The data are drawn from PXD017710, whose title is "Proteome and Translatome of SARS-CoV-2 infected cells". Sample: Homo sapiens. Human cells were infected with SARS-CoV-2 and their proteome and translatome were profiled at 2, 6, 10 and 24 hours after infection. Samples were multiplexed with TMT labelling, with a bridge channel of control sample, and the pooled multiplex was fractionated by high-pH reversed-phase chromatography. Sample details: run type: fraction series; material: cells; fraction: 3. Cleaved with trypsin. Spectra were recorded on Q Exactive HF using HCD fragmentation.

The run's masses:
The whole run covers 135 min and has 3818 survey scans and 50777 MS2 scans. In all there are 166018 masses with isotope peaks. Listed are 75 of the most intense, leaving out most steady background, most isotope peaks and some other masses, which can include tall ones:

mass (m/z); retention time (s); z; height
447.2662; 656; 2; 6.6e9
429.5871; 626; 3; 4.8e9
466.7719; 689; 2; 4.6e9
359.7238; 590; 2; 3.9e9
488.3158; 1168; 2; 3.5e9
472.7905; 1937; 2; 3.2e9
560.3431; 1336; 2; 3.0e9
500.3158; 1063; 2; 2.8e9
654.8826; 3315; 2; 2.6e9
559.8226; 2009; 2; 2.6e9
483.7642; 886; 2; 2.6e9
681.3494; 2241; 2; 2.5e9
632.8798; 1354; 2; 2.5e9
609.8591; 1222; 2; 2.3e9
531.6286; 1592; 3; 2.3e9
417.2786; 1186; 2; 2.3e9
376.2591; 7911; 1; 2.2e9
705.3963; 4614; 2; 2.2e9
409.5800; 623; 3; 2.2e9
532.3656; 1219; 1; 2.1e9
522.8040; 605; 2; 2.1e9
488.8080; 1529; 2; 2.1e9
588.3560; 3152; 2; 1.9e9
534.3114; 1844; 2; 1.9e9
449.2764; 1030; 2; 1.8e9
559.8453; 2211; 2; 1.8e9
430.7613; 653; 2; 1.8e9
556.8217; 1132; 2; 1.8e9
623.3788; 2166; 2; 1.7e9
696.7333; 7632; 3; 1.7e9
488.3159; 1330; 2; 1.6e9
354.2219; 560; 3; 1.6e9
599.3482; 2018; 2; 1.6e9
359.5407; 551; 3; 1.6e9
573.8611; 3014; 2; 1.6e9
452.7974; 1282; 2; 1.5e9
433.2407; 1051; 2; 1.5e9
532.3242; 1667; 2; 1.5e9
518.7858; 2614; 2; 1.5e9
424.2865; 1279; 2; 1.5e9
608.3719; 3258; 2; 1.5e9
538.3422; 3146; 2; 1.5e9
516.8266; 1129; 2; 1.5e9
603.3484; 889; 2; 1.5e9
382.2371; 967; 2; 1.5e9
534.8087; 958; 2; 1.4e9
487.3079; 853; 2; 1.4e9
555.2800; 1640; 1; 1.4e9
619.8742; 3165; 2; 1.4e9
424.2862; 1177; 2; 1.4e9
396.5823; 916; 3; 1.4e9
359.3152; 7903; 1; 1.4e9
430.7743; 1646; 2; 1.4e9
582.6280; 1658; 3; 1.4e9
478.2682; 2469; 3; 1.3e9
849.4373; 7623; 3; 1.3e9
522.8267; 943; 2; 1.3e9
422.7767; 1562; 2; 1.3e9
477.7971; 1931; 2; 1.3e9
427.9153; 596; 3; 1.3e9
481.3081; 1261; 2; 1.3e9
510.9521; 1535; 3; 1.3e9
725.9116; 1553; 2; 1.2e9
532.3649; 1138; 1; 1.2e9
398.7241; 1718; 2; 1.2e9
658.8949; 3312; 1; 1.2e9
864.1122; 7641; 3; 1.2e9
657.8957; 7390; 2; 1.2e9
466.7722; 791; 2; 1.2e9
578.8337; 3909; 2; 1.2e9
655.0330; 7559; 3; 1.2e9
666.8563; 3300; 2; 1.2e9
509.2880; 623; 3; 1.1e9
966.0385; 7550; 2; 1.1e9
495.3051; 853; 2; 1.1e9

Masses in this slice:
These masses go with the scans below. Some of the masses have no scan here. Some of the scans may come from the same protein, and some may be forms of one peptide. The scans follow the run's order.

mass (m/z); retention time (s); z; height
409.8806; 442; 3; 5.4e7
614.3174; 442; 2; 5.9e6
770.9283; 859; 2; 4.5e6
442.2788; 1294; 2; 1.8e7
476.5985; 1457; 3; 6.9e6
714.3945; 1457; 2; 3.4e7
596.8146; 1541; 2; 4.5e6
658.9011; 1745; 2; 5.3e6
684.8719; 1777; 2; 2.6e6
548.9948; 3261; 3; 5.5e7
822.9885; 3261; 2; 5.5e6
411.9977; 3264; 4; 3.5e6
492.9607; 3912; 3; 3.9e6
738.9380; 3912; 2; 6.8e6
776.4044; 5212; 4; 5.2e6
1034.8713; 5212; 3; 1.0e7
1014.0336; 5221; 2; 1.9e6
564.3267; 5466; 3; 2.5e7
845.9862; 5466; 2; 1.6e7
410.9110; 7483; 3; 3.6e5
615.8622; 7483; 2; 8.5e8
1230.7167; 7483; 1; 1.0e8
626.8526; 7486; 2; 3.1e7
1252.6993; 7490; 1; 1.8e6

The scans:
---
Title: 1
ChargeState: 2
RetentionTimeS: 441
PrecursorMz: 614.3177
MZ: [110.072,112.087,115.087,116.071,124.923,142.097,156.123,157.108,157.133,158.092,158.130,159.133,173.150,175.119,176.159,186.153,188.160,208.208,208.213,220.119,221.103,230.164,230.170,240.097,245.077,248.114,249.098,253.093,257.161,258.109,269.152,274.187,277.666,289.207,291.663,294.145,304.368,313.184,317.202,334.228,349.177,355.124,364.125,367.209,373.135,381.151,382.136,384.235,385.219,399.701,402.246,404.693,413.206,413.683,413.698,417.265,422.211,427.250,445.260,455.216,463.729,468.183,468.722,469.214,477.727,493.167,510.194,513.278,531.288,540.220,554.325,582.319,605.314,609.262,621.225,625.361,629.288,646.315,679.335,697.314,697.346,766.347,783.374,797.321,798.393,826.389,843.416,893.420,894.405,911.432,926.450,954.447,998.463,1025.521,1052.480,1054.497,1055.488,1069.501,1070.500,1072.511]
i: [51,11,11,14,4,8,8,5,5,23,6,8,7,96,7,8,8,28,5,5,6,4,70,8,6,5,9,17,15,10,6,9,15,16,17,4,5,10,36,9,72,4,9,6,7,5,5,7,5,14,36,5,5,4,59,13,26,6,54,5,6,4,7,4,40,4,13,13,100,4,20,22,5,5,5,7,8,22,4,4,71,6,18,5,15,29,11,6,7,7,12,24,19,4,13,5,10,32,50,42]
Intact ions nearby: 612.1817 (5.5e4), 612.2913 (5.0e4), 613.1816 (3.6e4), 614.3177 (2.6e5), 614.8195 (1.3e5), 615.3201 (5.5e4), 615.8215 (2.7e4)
First choice: (+229.16)-SQHDEQVR
ID confidence: near certain
Peak identities: 110.072 is immonium H; 112.087 is immonium R-NH3; 157.108 is y1-H2O; 158.092 is y1-NH3; 175.119 is y1; 230.170 is cleaved tag; 240.097 is internal EQ-H2O; 245.077 is internal DE; 253.093 is internal HD; 257.161 is y2-NH3; 258.109 is internal EQ; 274.187 is y2; 289.207 is a1; 317.202 is b1; 349.177 is b4 2+; 355.124 is internal DEQ-H2O; 364.125 is internal HDE-H2O; 373.135 is internal DEQ; 381.151 is internal QHD; 382.136 is internal HDE; 384.235 is y3-H2O; 385.219 is y3-NH3; 402.246 is y3; 404.693 is b5-H2O 2+; 413.698 is b5 2+; 417.265 is a2; 427.250 is b2-H2O; 445.260 is b2; 468.722 is b6-H2O 2+; 469.214 is b6-NH3 2+; 477.727 is b6 2+; 510.194 is internal QHDE; 513.278 is y4-H2O; 531.288 is y4; 554.325 is a3; 582.319 is b3; 605.314 is p-H2O 2+; 629.288 is y5-NH3; 646.315 is y5; 679.335 is b4-H2O; 697.346 is b4; 766.347 is y6-NH3; 783.374 is y6; 798.393 is a5; 826.389 is b5; 893.420 is y7-H2O; 894.405 is y7-NH3; 911.432 is y7; 926.450 is a6; 954.447 is b6

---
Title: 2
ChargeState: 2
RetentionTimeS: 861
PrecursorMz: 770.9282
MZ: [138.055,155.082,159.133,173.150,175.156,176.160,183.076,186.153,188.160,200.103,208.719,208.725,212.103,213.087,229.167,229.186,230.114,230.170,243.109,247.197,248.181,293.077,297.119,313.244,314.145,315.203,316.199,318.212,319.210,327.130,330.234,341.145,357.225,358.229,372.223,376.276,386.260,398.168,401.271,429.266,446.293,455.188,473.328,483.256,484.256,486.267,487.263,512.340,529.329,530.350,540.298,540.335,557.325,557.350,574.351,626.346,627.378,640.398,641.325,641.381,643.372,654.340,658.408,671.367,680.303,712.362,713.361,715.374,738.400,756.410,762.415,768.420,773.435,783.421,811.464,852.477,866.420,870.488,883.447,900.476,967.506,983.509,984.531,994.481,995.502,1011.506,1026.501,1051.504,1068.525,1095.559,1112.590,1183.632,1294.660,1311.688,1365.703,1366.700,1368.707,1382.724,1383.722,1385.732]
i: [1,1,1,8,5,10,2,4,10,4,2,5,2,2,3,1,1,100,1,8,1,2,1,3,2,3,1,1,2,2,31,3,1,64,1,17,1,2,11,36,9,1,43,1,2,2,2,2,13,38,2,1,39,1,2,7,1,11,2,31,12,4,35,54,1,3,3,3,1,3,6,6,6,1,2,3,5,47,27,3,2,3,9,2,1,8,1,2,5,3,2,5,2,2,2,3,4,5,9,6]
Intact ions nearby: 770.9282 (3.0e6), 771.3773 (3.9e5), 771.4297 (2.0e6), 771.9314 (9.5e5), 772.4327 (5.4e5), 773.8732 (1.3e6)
First choice: (+229.16)-QAQNPDQGPK(+229.16)
ID confidence: near certain
Peak identities: 155.082 is internal GP; 200.103 is internal AQ; 212.103 is internal NP; 213.087 is internal PD; 230.170 is cleaved tag; 243.109 is internal QN; 314.145 is internal AQN; 327.130 is internal NPD; 330.234 is a1; 341.145 is internal PDQ; 358.229 is b1; 376.276 is y1; 398.168 is internal PDQG; 401.271 is a2; 429.266 is b2; 455.188 is internal QNPD; 473.328 is y2; 484.256 is y7-NH3 2+; 512.340 is y3-H2O; 529.329 is a3; 530.350 is y3; 540.298 is b3-NH3; 557.325 is b3; 640.398 is y4-H2O; 641.381 is y4-NH3; 643.372 is a4; 654.340 is b4-NH3; 658.408 is y4; 671.367 is b4; 756.410 is y5-NH3; 762.415 is p-NH3 2+; 768.420 is b5; 773.435 is y5; 852.477 is y6-H2O; 866.420 is b6-NH3; 870.488 is y6; 883.447 is b6; 967.506 is y7-NH3; 983.509 is a7; 984.531 is y7; 994.481 is b7-NH3; 1011.506 is b7; 1051.504 is b8-NH3; 1068.525 is b8; 1095.559 is y8-NH3; 1112.590 is y8; 1183.632 is y9

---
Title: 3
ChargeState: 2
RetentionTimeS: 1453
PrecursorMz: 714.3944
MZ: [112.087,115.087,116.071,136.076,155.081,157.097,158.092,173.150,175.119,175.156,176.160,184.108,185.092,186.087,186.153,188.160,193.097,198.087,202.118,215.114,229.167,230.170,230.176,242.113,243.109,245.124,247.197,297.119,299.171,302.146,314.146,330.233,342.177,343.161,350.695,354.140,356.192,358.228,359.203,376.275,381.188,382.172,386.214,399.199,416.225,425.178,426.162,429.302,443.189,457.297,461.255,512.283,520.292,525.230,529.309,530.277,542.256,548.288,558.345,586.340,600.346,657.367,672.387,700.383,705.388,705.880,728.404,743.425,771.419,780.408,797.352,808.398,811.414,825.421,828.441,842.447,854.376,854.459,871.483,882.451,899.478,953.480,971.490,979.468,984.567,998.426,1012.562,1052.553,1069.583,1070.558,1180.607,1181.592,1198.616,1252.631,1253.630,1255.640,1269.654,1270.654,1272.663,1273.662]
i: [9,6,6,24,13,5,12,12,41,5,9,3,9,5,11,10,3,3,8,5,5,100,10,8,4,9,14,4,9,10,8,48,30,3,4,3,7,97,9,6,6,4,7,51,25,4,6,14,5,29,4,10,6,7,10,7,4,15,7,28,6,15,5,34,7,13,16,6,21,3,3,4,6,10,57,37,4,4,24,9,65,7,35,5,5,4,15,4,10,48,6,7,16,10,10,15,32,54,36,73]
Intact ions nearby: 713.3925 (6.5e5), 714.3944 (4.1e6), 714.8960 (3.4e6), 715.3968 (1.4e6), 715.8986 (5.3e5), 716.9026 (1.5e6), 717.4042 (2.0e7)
First choice: (+229.16)-QVENAGAIGPSR
ID confidence: near certain
Peak identities: 112.087 is immonium R-NH3; 155.081 is internal GP; 157.097 is internal PS-CO; 158.092 is y1-NH3; 175.119 is y1; 185.092 is internal PS; 186.087 is internal NA; 230.170 is cleaved tag; 242.113 is internal GPS; 243.109 is internal NAG; 245.124 is y2-NH3; 299.171 is internal GAIG; 314.146 is internal NAGA; 330.233 is a1; 342.177 is y3-NH3; 343.161 is internal VEN; 356.192 is y8-NH3 2+; 358.228 is b1; 359.203 is y3; 399.199 is y4-NH3; 416.225 is y4; 429.302 is a2; 457.297 is b2; 512.283 is y5-NH3; 529.309 is y5; 558.345 is a3; 586.340 is b3; 600.346 is y6; 657.367 is y7; 672.387 is a4; 700.383 is b4; 705.388 is p-H2O 2+; 705.880 is p-NH3 2+; 728.404 is y8; 743.425 is a5; 771.419 is b5; 811.414 is b6-NH3; 825.421 is y9-NH3; 828.441 is b6; 842.447 is y9; 871.483 is a7; 882.451 is b7-NH3; 899.478 is b7; 953.480 is y10-H2O; 971.490 is y10; 984.567 is a8; 1012.562 is b8; 1052.553 is b9-NH3; 1069.583 is b9; 1070.558 is y11

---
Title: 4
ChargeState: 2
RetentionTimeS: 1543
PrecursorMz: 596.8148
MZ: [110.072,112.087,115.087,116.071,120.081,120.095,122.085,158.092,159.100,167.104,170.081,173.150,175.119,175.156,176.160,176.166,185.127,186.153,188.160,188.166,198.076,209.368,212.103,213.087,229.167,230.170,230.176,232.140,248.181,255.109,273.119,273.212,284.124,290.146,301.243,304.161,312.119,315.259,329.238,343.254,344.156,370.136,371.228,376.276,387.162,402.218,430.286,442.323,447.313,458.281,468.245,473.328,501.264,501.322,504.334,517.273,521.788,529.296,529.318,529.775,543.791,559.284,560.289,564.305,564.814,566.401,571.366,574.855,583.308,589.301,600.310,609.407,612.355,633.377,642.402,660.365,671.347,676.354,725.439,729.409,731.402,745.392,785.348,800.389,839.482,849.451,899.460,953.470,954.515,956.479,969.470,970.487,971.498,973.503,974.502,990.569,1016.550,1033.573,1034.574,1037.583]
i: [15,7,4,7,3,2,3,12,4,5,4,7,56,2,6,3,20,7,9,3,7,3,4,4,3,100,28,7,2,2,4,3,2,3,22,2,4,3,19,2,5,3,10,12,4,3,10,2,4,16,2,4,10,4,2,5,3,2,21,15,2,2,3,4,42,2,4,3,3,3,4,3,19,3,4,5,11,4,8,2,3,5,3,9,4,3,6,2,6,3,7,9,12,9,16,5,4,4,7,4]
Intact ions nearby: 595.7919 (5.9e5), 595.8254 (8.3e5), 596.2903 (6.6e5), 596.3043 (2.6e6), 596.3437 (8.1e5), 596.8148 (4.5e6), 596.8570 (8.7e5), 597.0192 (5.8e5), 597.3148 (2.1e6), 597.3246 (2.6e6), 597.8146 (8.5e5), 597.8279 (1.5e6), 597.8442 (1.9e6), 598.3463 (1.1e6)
First choice: (+229.16)-VEAM(+15.99)LNDR
ID confidence: near certain
Peak identities: 112.087 is immonium R-NH3; 158.092 is y1-NH3; 175.119 is y1; 230.170 is cleaved tag; 273.119 is y2-NH3; 290.146 is y2; 301.243 is a1; 329.238 is b1; 387.162 is y3-NH3; 430.286 is a2; 458.281 is b2; 501.322 is a3; 517.273 is y4; 529.318 is b3; 564.814 is p-CH4SO 2+; 600.310 is y5-CH4SO; 612.355 is b4-CH4SO; 671.347 is y6-CH4SO; 676.354 is b4; 725.439 is b5-CH4SO; 800.389 is y7-CH4SO; 839.482 is b6-CH4SO; 954.515 is b7-CH4SO

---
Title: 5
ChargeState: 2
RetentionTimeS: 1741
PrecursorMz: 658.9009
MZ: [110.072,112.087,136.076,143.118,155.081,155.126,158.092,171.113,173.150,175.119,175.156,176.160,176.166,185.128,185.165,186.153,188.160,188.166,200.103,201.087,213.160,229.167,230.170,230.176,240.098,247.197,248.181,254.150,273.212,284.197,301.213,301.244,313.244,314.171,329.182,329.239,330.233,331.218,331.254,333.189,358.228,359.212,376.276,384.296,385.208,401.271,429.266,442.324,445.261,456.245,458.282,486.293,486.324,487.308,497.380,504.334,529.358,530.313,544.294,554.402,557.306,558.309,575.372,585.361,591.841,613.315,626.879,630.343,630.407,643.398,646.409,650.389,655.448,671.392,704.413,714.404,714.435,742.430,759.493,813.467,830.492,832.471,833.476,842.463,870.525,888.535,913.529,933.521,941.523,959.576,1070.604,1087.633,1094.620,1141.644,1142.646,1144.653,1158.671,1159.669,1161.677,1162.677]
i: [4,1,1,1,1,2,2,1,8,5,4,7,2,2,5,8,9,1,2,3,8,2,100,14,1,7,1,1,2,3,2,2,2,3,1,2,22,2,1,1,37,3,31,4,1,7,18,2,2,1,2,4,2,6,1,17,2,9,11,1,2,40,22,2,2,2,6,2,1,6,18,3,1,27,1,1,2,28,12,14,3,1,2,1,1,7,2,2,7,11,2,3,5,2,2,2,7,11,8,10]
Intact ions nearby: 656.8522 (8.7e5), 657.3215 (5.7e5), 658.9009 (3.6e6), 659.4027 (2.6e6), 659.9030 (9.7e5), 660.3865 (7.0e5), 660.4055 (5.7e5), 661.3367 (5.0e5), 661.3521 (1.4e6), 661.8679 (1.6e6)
First choice: (+229.16)-QAELAAQK(+229.16)
ID confidence: near certain
Peak identities: 185.128 is internal LA; 200.103 is internal AQ; 201.087 is internal AE; 230.170 is cleaved tag; 314.171 is internal AEL; 330.233 is a1; 358.228 is b1; 376.276 is y1; 385.208 is internal AELA; 401.271 is a2; 429.266 is b2; 486.324 is y2-H2O; 487.308 is y2-NH3; 504.334 is y2; 530.313 is a3; 558.309 is b3; 575.372 is y3; 643.398 is a4; 646.409 is y4; 650.389 is p-NH3 2+; 671.392 is b4; 714.435 is a5; 742.430 is b5; 759.493 is y5; 813.467 is b6; 870.525 is y6-H2O; 888.535 is y6; 913.529 is a7; 941.523 is b7; 959.576 is y7

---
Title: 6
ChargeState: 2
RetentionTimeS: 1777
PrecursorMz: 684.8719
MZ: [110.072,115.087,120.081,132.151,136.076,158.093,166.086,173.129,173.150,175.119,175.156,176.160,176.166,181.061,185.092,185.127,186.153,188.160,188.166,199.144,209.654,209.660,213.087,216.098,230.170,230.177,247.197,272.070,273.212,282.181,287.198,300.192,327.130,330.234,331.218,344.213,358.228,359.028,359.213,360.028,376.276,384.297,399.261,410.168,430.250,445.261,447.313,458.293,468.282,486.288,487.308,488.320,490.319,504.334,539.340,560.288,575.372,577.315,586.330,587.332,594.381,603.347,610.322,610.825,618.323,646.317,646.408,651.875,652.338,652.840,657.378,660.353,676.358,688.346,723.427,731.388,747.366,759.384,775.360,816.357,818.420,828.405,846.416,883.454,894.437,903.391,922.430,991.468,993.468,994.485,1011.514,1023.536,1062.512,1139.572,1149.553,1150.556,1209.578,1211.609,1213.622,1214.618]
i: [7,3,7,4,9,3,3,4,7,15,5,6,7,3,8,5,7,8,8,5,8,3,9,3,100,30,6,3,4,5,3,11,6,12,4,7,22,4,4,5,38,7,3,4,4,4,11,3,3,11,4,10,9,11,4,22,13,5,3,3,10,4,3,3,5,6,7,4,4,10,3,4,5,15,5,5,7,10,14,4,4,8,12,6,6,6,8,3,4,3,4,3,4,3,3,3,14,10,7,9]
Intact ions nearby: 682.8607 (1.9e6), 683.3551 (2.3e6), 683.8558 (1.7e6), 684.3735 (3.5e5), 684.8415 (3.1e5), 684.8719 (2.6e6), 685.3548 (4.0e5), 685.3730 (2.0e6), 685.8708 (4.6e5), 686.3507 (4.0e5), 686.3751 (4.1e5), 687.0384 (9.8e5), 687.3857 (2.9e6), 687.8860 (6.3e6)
First choice: (+229.16)-QQC(+57.02)EFAK(+229.16)
ID confidence: near certain
Peak identities: 120.081 is immonium F; 230.170 is cleaved tag; 330.234 is a1; 358.228 is b1; 376.276 is y1; 447.313 is y2; 458.293 is a2; 468.282 is b2-H2O; 486.288 is b2; 594.381 is y3; 618.323 is a3; 646.317 is b3; 676.358 is p-NH3 2+; 723.427 is y4; 747.366 is a4; 775.360 is b4; 883.454 is y5; 894.437 is a5; 922.430 is b5; 993.468 is b6; 994.485 is y6-NH3; 1011.514 is y6
Likely co-fragmented peptide: (+229.16)-NTDQASMPDNTAAQK(+229.16) (3+, m/z 684.01): 445.261 is b2; 504.334 is y2; 560.288 is b3; 575.372 is y3; 646.408 is y4; 688.346 is b4; 759.384 is b5; 846.416 is b6

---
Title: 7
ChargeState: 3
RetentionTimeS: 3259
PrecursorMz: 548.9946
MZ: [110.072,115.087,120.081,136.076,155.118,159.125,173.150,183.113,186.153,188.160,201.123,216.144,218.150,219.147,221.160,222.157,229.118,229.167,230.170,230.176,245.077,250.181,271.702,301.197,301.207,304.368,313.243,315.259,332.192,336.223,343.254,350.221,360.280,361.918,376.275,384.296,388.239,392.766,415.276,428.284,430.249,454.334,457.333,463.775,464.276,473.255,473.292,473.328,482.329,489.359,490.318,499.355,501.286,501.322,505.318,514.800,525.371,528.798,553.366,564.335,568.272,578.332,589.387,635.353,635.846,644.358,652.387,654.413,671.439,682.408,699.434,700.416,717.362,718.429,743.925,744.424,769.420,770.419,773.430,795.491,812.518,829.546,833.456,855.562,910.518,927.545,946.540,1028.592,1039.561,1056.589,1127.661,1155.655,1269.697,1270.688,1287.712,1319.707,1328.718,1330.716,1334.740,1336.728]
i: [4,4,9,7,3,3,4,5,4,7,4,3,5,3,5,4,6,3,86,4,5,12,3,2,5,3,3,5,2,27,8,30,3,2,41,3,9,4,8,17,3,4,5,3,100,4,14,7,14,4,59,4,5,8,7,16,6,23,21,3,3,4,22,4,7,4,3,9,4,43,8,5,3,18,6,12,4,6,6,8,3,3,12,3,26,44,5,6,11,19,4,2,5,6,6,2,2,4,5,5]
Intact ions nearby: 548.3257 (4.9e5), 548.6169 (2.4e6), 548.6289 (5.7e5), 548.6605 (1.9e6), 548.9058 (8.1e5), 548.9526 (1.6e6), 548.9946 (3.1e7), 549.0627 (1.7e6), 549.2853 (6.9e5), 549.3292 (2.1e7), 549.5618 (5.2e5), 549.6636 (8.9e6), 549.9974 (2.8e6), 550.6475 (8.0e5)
First choice: (+229.16)-LRAELDEVNK(+229.16)
ID confidence: near certain
Peak identities: 201.123 is internal LD-CO; 229.118 is internal LD; 230.170 is cleaved tag; 245.077 is internal DE; 250.181 is b2 2+; 315.259 is a1; 343.254 is b1; 350.221 is b4 2+; 376.275 is y1; 464.276 is b6 2+; 473.292 is y2-NH3; 482.329 is b2-NH3; 490.318 is y2; 499.355 is b2; 528.798 is b7 2+; 553.366 is b3-NH3; 578.332 is b8 2+; 589.387 is y3; 635.353 is b9 2+; 671.439 is a4; 682.408 is b4-NH3; 699.434 is b4; 700.416 is y4-H2O; 718.429 is y4; 795.491 is b5-NH3; 812.518 is b5; 833.456 is y5; 910.518 is b6-NH3; 927.545 is b6; 946.540 is y6; 1028.592 is a7; 1039.561 is b7-NH3; 1056.589 is b7; 1127.661 is a8; 1155.655 is b8; 1269.697 is b9

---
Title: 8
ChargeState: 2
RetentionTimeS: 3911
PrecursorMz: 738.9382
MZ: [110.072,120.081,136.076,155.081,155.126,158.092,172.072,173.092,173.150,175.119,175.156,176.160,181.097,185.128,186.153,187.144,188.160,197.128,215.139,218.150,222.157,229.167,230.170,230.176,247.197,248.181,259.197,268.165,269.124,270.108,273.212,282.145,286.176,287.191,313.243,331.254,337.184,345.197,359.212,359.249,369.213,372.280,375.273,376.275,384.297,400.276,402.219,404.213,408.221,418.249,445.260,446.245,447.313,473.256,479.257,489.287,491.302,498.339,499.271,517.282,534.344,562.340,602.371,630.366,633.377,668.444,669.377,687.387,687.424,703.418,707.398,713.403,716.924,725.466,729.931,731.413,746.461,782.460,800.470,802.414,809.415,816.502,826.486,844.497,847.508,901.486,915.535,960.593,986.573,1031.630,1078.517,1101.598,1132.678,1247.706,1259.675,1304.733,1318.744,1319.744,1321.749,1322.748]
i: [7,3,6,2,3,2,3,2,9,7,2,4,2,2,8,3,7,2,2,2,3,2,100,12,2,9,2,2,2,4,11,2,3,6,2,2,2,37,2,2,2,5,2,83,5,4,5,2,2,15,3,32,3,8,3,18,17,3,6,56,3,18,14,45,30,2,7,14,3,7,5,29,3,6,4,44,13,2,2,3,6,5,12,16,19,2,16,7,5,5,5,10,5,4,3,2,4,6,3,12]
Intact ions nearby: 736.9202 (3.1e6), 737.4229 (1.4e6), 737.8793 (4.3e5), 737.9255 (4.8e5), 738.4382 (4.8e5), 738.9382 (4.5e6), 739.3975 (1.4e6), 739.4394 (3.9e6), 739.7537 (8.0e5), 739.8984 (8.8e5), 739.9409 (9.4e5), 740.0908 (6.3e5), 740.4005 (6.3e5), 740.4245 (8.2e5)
First choice: (+229.16)-DTALTIAADK(+229.16)
ID confidence: near certain
Peak identities: 155.081 is internal TA-H2O; 173.092 is internal TA; 185.128 is internal AL; 187.144 is internal LT-CO; 197.128 is internal LT-H2O; 215.139 is internal LT; 230.170 is cleaved tag; 268.165 is internal TAL-H2O; 286.176 is internal TAL; 345.197 is b1; 359.249 is y1-NH3; 376.275 is y1; 418.249 is a2; 446.245 is b2; 489.287 is a3; 491.302 is y2; 499.271 is b3-H2O; 517.282 is b3; 562.340 is y3; 602.371 is a4; 630.366 is b4; 633.377 is y4; 703.418 is a5; 713.403 is b5-H2O; 729.931 is p-H2O 2+; 731.413 is b5; 746.461 is y5; 816.502 is a6; 826.486 is b6-H2O; 844.497 is b6; 847.508 is y6; 915.535 is b7; 960.593 is y7; 986.573 is b8; 1031.630 is y8; 1101.598 is b9; 1132.678 is y9

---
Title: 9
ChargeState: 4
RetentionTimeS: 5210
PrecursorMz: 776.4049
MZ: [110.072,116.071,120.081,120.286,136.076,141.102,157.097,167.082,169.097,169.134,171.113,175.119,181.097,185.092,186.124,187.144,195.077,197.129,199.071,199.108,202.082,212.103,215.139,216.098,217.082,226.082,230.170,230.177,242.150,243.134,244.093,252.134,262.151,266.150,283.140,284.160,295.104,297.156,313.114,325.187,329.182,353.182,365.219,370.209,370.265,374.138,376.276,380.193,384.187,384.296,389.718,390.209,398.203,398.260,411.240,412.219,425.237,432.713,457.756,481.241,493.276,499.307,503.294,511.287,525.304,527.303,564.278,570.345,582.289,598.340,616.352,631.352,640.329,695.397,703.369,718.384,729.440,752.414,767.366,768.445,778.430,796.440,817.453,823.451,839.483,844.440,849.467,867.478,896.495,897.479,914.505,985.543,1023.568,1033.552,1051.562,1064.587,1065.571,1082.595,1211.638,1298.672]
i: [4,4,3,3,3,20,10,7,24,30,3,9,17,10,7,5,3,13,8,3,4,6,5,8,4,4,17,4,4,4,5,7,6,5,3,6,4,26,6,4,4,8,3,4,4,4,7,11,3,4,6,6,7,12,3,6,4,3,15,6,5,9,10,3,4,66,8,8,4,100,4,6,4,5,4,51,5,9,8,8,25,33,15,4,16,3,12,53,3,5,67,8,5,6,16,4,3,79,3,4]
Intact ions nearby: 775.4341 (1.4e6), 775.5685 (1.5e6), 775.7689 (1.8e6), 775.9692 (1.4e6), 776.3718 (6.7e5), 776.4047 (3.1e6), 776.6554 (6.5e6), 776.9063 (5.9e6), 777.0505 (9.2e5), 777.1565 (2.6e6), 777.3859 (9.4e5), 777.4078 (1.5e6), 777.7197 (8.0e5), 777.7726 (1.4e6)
First choice: (+229.16)-PAEAPTAPSPAQTLENSEPAPVSQLQSR
ID confidence: near certain
Peak identities: 141.102 is internal AP-CO; 157.097 is internal PS-CO; 167.082 is internal PS-H2O; 169.097 is internal AP; 169.134 is internal PV-CO; 171.113 is internal PT-CO; 175.119 is y1; 181.097 is internal PT-H2O; 185.092 is internal PS; 187.144 is internal TL-CO; 197.129 is internal PV; 199.071 is internal SE-H2O; 199.108 is internal PT; 202.082 is internal NS; 215.139 is internal TL; 216.098 is internal SQ; 217.082 is internal SE; 226.082 is internal EN-H2O; 230.170 is cleaved tag; 242.150 is internal QL; 243.134 is internal LE; 244.093 is internal EN; 262.151 is y2; 266.150 is internal PAP; 284.160 is internal PVS; 297.156 is internal PAQ; 329.182 is internal SQL; 353.182 is internal APSP; 365.219 is internal PAPV; 370.209 is internal QLQ; 370.265 is a2; 384.187 is internal SPAQ; 390.209 is y3; 398.203 is internal PAQT; 398.260 is b2; 412.219 is internal PVSQ; 457.756 is y8 2+; 481.241 is internal PSPAQ; 493.276 is y9 2+; 499.307 is a3; 503.294 is y4; 511.287 is internal PAQTL; 525.304 is internal PVSQL; 527.303 is b3; 570.345 is a4; 582.289 is internal PSPAQT; 598.340 is b4; 631.352 is y5; 640.329 is internal PAQTLE; 695.397 is b5; 718.384 is y6; 768.445 is a6; 778.430 is b6-H2O; 796.440 is b6; 817.453 is y7; 839.483 is a7; 849.467 is b7-H2O; 867.478 is b7; 896.495 is y8-H2O; 897.479 is y8-NH3; 914.505 is y8; 985.543 is y9; 1023.568 is a9; 1033.552 is b9-H2O; 1051.562 is b9; 1064.587 is y10-H2O; 1065.571 is y10-NH3; 1082.595 is y10; 1211.638 is y11; 1298.672 is y12

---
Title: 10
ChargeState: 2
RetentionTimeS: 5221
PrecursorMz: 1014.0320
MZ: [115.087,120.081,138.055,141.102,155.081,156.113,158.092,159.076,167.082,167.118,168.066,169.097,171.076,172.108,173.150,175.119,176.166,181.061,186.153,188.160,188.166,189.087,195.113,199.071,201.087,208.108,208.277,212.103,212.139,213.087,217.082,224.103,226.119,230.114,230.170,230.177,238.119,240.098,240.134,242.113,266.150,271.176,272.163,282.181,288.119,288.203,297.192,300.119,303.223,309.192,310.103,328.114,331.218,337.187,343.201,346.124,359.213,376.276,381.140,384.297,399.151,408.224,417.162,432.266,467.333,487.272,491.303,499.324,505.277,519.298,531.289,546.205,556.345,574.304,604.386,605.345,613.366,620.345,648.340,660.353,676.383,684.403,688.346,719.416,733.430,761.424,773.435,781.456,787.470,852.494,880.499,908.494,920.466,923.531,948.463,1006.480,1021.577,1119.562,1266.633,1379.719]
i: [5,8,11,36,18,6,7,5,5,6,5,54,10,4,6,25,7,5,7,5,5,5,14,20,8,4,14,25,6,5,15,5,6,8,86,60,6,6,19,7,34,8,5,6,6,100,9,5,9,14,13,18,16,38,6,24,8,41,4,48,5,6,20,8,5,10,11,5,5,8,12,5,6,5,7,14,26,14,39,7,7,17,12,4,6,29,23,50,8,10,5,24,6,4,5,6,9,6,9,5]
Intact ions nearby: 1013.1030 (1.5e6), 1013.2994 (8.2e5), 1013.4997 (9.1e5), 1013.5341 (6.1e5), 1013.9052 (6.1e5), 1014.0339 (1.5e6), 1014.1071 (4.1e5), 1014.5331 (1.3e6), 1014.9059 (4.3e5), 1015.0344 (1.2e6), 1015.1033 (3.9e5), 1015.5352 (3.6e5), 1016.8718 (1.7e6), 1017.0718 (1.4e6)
First choice: (+229.16)-TTSEIFLSSTAEGADLR
ID confidence: near certain
Peak identities: 120.081 is immonium F; 158.092 is y1-NH3; 175.119 is y1; 230.170 is cleaved tag; 271.176 is y2-NH3; 288.203 is y2; 303.223 is a1; 331.218 is b1; 432.266 is b2; 491.303 is a3; 519.298 is b3; 531.289 is y5; 620.345 is a4; 648.340 is b4; 733.430 is a5; 761.424 is b5; 880.499 is a6; 908.494 is b6; 1006.480 is y10; 1021.577 is b7; 1119.562 is y11; 1266.633 is y12; 1379.719 is y13

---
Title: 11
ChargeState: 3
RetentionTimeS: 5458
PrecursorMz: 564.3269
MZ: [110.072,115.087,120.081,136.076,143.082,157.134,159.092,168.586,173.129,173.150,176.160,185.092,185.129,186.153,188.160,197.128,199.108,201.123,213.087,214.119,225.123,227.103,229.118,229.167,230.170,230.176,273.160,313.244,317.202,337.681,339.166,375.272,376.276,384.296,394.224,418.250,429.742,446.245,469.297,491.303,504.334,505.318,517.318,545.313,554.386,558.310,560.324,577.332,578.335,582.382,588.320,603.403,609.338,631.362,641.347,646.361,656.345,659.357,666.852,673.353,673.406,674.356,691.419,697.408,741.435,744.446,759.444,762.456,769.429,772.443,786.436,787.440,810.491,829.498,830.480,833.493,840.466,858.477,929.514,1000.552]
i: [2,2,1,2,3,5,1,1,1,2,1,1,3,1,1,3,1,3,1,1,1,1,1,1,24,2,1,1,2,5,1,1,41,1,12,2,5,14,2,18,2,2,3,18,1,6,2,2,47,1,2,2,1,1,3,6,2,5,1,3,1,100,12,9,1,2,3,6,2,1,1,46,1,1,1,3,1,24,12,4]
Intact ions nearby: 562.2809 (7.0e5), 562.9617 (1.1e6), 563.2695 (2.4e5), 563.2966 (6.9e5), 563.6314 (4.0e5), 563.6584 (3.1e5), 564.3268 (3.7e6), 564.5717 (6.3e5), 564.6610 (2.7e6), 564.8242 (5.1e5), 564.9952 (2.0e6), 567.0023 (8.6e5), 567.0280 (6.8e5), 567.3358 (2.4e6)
First choice: (+229.16)-SEVELAAALSDK(+229.16)
ID confidence: near certain
Peak identities: 115.087 is internal AA-CO; 143.082 is internal AA; 157.134 is internal LA-CO; 173.129 is internal LS-CO; 185.129 is internal LA; 201.123 is internal LS; 214.119 is internal AAA; 229.118 is internal EV; 230.170 is cleaved tag; 317.202 is b1; 376.276 is y1; 418.250 is a2; 446.245 is b2; 491.303 is y2; 517.318 is a3; 545.313 is b3; 560.324 is y3-H2O; 578.335 is y3; 646.361 is a4; 656.345 is b4-H2O; 673.406 is y4-H2O; 674.356 is b4; 691.419 is y4; 744.446 is y5-H2O; 759.444 is a5; 762.456 is y5; 769.429 is b5-H2O; 787.440 is b5; 830.480 is a6; 833.493 is y6; 840.466 is b6-H2O; 858.477 is b6; 929.514 is b7; 1000.552 is b8

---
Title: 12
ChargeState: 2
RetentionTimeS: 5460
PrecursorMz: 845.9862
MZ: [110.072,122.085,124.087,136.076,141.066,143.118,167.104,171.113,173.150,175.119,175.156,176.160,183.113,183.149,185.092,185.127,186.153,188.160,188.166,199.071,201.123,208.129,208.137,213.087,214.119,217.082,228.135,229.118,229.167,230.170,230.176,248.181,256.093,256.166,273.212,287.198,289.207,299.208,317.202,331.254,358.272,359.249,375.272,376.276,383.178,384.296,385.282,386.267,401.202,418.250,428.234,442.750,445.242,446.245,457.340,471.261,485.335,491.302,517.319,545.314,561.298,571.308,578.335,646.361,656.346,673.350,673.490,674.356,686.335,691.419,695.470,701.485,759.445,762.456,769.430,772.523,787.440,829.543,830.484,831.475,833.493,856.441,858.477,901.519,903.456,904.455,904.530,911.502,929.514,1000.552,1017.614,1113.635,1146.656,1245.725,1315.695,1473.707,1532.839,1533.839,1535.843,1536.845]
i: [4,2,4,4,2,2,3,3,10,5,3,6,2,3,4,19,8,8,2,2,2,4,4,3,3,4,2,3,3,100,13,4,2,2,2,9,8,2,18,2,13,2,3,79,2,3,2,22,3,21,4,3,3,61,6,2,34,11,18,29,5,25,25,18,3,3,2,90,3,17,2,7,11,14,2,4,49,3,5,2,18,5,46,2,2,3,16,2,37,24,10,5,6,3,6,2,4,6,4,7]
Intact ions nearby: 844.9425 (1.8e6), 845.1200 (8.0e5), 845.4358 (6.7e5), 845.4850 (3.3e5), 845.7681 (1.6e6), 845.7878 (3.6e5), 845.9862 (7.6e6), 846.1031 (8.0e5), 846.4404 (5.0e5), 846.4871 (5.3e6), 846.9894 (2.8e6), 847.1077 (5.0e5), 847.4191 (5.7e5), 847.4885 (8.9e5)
The same neutral mass as scan 11, at another charge and at about the same time. Recurring here: scan 11's b7, b8, y1, y2, y3, y4, y5 and y6.
First choice: (+229.16)-SEVELAAALSDK(+229.16)
ID confidence: near certain
Peak identities: 183.113 is internal LS-H2O; 185.127 is internal LA; 201.123 is internal LS; 214.119 is internal AAA; 229.118 is internal EV; 230.170 is cleaved tag; 256.166 is internal LAA; 289.207 is a1; 317.202 is b1; 359.249 is y1-NH3; 376.276 is y1; 418.250 is a2; 428.234 is b2-H2O; 446.245 is b2; 491.302 is y2; 517.319 is a3; 545.314 is b3; 578.335 is y3; 646.361 is a4; 656.346 is b4-H2O; 674.356 is b4; 691.419 is y4; 759.445 is a5; 762.456 is y5; 769.430 is b5-H2O; 787.440 is b5; 830.484 is a6; 833.493 is y6; 858.477 is b6; 901.519 is a7; 904.530 is y7; 911.502 is b7-H2O; 929.514 is b7; 1000.552 is b8; 1017.614 is y8; 1113.635 is b9; 1146.656 is y9; 1245.725 is y10; 1315.695 is b11

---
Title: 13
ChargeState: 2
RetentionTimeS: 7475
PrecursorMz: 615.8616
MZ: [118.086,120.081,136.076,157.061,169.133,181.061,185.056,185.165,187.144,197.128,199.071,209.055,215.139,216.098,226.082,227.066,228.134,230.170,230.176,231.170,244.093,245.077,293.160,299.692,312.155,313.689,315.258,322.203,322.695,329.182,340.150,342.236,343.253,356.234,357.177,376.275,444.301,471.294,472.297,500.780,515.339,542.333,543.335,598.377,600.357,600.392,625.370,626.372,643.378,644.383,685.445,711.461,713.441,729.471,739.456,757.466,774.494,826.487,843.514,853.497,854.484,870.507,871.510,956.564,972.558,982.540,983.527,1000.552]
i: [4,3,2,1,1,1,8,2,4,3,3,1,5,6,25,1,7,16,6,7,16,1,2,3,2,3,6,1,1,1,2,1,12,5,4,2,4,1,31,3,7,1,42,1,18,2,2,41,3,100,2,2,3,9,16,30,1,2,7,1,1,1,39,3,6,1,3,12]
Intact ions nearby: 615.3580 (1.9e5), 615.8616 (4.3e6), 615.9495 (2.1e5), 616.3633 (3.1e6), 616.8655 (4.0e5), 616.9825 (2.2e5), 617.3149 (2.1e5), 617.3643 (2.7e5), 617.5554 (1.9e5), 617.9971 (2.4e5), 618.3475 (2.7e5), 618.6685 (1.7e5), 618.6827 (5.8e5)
First choice: (+229.16)-LEATINELV
ID confidence: near certain
Peak identities: 118.086 is y1; 187.144 is internal TI-CO; 197.128 is internal TI-H2O; 215.139 is internal TI; 216.098 is internal NE-CO; 226.082 is internal NE-H2O; 228.134 is internal IN; 230.170 is cleaved tag; 231.170 is y2; 244.093 is internal NE; 315.258 is a1; 329.182 is internal TIN; 343.253 is b1; 357.177 is internal INE; 444.301 is a2; 472.297 is b2; 515.339 is a3; 543.335 is b3; 626.372 is b4-H2O; 644.383 is b4; 729.471 is a5; 739.456 is b5-H2O; 757.466 is b5; 843.514 is a6; 853.497 is b6-H2O; 854.484 is b6-NH3; 871.510 is b6; 972.558 is a7; 982.540 is b7-H2O; 983.527 is b7-NH3; 1000.552 is b7

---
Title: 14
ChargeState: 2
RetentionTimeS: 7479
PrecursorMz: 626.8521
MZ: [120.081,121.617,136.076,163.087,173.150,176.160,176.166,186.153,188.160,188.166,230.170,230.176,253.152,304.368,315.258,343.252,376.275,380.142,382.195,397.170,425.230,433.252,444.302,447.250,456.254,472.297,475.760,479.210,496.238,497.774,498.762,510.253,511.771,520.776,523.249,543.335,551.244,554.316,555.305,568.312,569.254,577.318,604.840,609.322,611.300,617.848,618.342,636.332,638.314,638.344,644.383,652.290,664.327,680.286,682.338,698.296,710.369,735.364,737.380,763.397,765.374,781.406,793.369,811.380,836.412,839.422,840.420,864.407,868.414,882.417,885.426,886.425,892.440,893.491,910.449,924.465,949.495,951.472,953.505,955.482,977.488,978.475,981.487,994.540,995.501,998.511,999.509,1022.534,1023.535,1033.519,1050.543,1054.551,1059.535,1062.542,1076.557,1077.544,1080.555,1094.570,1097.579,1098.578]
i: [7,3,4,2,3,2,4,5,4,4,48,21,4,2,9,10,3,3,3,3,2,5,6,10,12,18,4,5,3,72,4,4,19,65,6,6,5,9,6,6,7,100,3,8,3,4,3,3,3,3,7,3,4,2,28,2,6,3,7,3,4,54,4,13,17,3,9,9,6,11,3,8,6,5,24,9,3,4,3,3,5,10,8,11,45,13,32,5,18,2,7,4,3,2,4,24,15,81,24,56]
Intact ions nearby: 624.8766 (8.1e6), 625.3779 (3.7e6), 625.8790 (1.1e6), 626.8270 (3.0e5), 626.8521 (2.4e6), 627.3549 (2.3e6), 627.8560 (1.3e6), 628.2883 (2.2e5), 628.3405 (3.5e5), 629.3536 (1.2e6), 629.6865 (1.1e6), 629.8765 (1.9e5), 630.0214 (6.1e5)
Relative to scan 13, the neutral mass is about 21.98 Da heavier. Recurring here: that scan's b1, b2, b3 and b4. Shifted by that mass: scan 13's b7 to 1022.534.
First choice: (+229.16)-LEATINELV plus a sodium ion in place of a proton (+21.982 Da), site not determined
ID confidence: very likely
Peak identities: 230.170 is cleaved tag; 315.258 is a1; 343.252 is b1; 382.195 is y3; 444.302 is a2; 472.297 is b2; 479.210 is y4-NH3; 496.238 is y4; 543.335 is b3; 609.322 is y5; 617.848 is p-H2O 2+; 618.342 is p-NH3 2+; 644.383 is b4; 710.369 is y6; 763.397 is y7-H2O; 781.406 is y7; 892.440 is y8-H2O; 910.449 is y8; 994.540 is a7; 1022.534 is b7

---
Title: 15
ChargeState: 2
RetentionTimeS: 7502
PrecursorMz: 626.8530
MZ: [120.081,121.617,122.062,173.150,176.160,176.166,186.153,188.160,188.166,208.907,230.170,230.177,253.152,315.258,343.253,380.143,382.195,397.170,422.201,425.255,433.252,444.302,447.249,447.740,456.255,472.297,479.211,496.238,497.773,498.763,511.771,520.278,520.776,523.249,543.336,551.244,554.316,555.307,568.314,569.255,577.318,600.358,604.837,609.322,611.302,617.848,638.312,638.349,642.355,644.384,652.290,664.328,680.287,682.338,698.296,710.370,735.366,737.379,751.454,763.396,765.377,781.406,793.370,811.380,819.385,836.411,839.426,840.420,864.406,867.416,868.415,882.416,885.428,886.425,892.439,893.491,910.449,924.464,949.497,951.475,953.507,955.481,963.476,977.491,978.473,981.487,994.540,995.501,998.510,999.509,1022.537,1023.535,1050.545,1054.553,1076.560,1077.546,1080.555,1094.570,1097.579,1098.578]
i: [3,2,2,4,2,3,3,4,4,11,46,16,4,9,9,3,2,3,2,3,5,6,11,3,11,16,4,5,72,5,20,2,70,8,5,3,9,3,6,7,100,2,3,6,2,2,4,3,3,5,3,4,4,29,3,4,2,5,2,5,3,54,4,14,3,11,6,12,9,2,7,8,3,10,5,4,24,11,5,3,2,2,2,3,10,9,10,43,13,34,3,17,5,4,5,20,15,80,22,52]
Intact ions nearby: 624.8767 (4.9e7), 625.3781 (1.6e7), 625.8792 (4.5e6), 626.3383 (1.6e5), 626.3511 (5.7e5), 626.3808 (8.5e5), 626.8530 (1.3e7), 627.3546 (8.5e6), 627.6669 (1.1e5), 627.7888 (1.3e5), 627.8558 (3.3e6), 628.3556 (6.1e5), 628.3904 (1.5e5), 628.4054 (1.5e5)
First choice: (+229.16)-LEATINELV + a sodium ion in place of a proton (+21.982 Da) (site open)
ID confidence: toss-up
Peak identities: 230.170 is cleaved tag; 315.258 is a1; 343.253 is b1; 382.195 is y3; 444.302 is a2; 472.297 is b2; 479.211 is y4-NH3; 496.238 is y4; 543.336 is b3; 609.322 is y5; 617.848 is p-H2O 2+; 644.384 is b4; 710.370 is y6; 763.396 is y7-H2O; 781.406 is y7; 892.439 is y8-H2O; 910.449 is y8; 994.540 is a7; 1022.537 is b7

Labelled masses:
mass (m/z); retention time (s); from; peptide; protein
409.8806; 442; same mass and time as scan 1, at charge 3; (+229.16)-SQHDEQVR; LMNB2
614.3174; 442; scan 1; (+229.16)-SQHDEQVR; LMNB2
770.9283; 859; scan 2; (+229.16)-QAQNPDQGPK(+229.16); NECAP2
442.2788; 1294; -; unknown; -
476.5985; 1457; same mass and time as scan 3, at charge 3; (+229.16)-QVENAGAIGPSR; SEPTIN9
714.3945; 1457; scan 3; (+229.16)-QVENAGAIGPSR; SEPTIN9
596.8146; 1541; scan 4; (+229.16)-VEAM(+15.99)LNDR; APLP2 (or a close relative)
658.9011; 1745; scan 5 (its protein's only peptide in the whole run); (+229.16)-QAELAAQK(+229.16); ARGLU1 (rests on one peptide)
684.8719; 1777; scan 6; (+229.16)-QQC(+57.02)EFAK(+229.16); NECAP2
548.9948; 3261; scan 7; (+229.16)-LRAELDEVNK(+229.16); LMNB2
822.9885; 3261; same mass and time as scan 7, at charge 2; (+229.16)-LRAELDEVNK(+229.16); LMNB2
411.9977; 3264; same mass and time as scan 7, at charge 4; (+229.16)-LRAELDEVNK(+229.16); LMNB2
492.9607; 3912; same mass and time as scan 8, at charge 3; (+229.16)-DTALTIAADK(+229.16); ANKHD1 (or a close relative)
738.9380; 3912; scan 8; (+229.16)-DTALTIAADK(+229.16); ANKHD1 (or a close relative)
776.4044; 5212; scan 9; (+229.16)-PAEAPTAPSPAQTLENSEPAPVSQLQSR; SEPTIN9
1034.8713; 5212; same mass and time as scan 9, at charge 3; (+229.16)-PAEAPTAPSPAQTLENSEPAPVSQLQSR; SEPTIN9
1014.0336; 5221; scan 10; (+229.16)-TTSEIFLSSTAEGADLR; ANKHD1
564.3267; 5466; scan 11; (+229.16)-SEVELAAALSDK(+229.16); LMNB2
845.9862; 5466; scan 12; (+229.16)-SEVELAAALSDK(+229.16); LMNB2
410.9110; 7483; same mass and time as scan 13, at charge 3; (+229.16)-LEATINELV; TXN
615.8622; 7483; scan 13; (+229.16)-LEATINELV; TXN
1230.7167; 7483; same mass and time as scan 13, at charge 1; (+229.16)-LEATINELV; TXN
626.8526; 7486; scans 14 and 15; (+229.16)-LEATINELV and a sodium ion in place of a proton (+21.982 Da), position not fixed by the fragments; TXN
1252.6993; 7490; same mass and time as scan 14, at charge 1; (+229.16)-LEATINELV, carrying a sodium ion in place of a proton (+21.982 Da) at an undetermined site; TXN

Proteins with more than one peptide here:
- Scans 1, 7, 11 and 12: 3 peptides of Lamin-B2 (LMNB2, Q03252). These scans cover residues 124-133, 159-170 and 265-272 of its 620 residues.
- Scans 2 and 6: 2 peptides of Adaptin ear-binding coat-associated protein 2 (NECAP2, Q9NVZ3). These scans cover residues 131-147 of its 263 residues.
- Scans 3 and 9: 2 peptides of Septin-9 (SEPTIN9, Q9UHD8). These scans cover residues 118-129 and 195-222 of its 586 residues.
- Scans 8 and 10: 2 peptides of Ankyrin repeat and KH domain-containing protein 1 (ANKHD1, Q8IWZ3). These scans cover residues 120-136 and 1293-1302 of its 2542 residues. 1 of the peptides could also come from a close relative.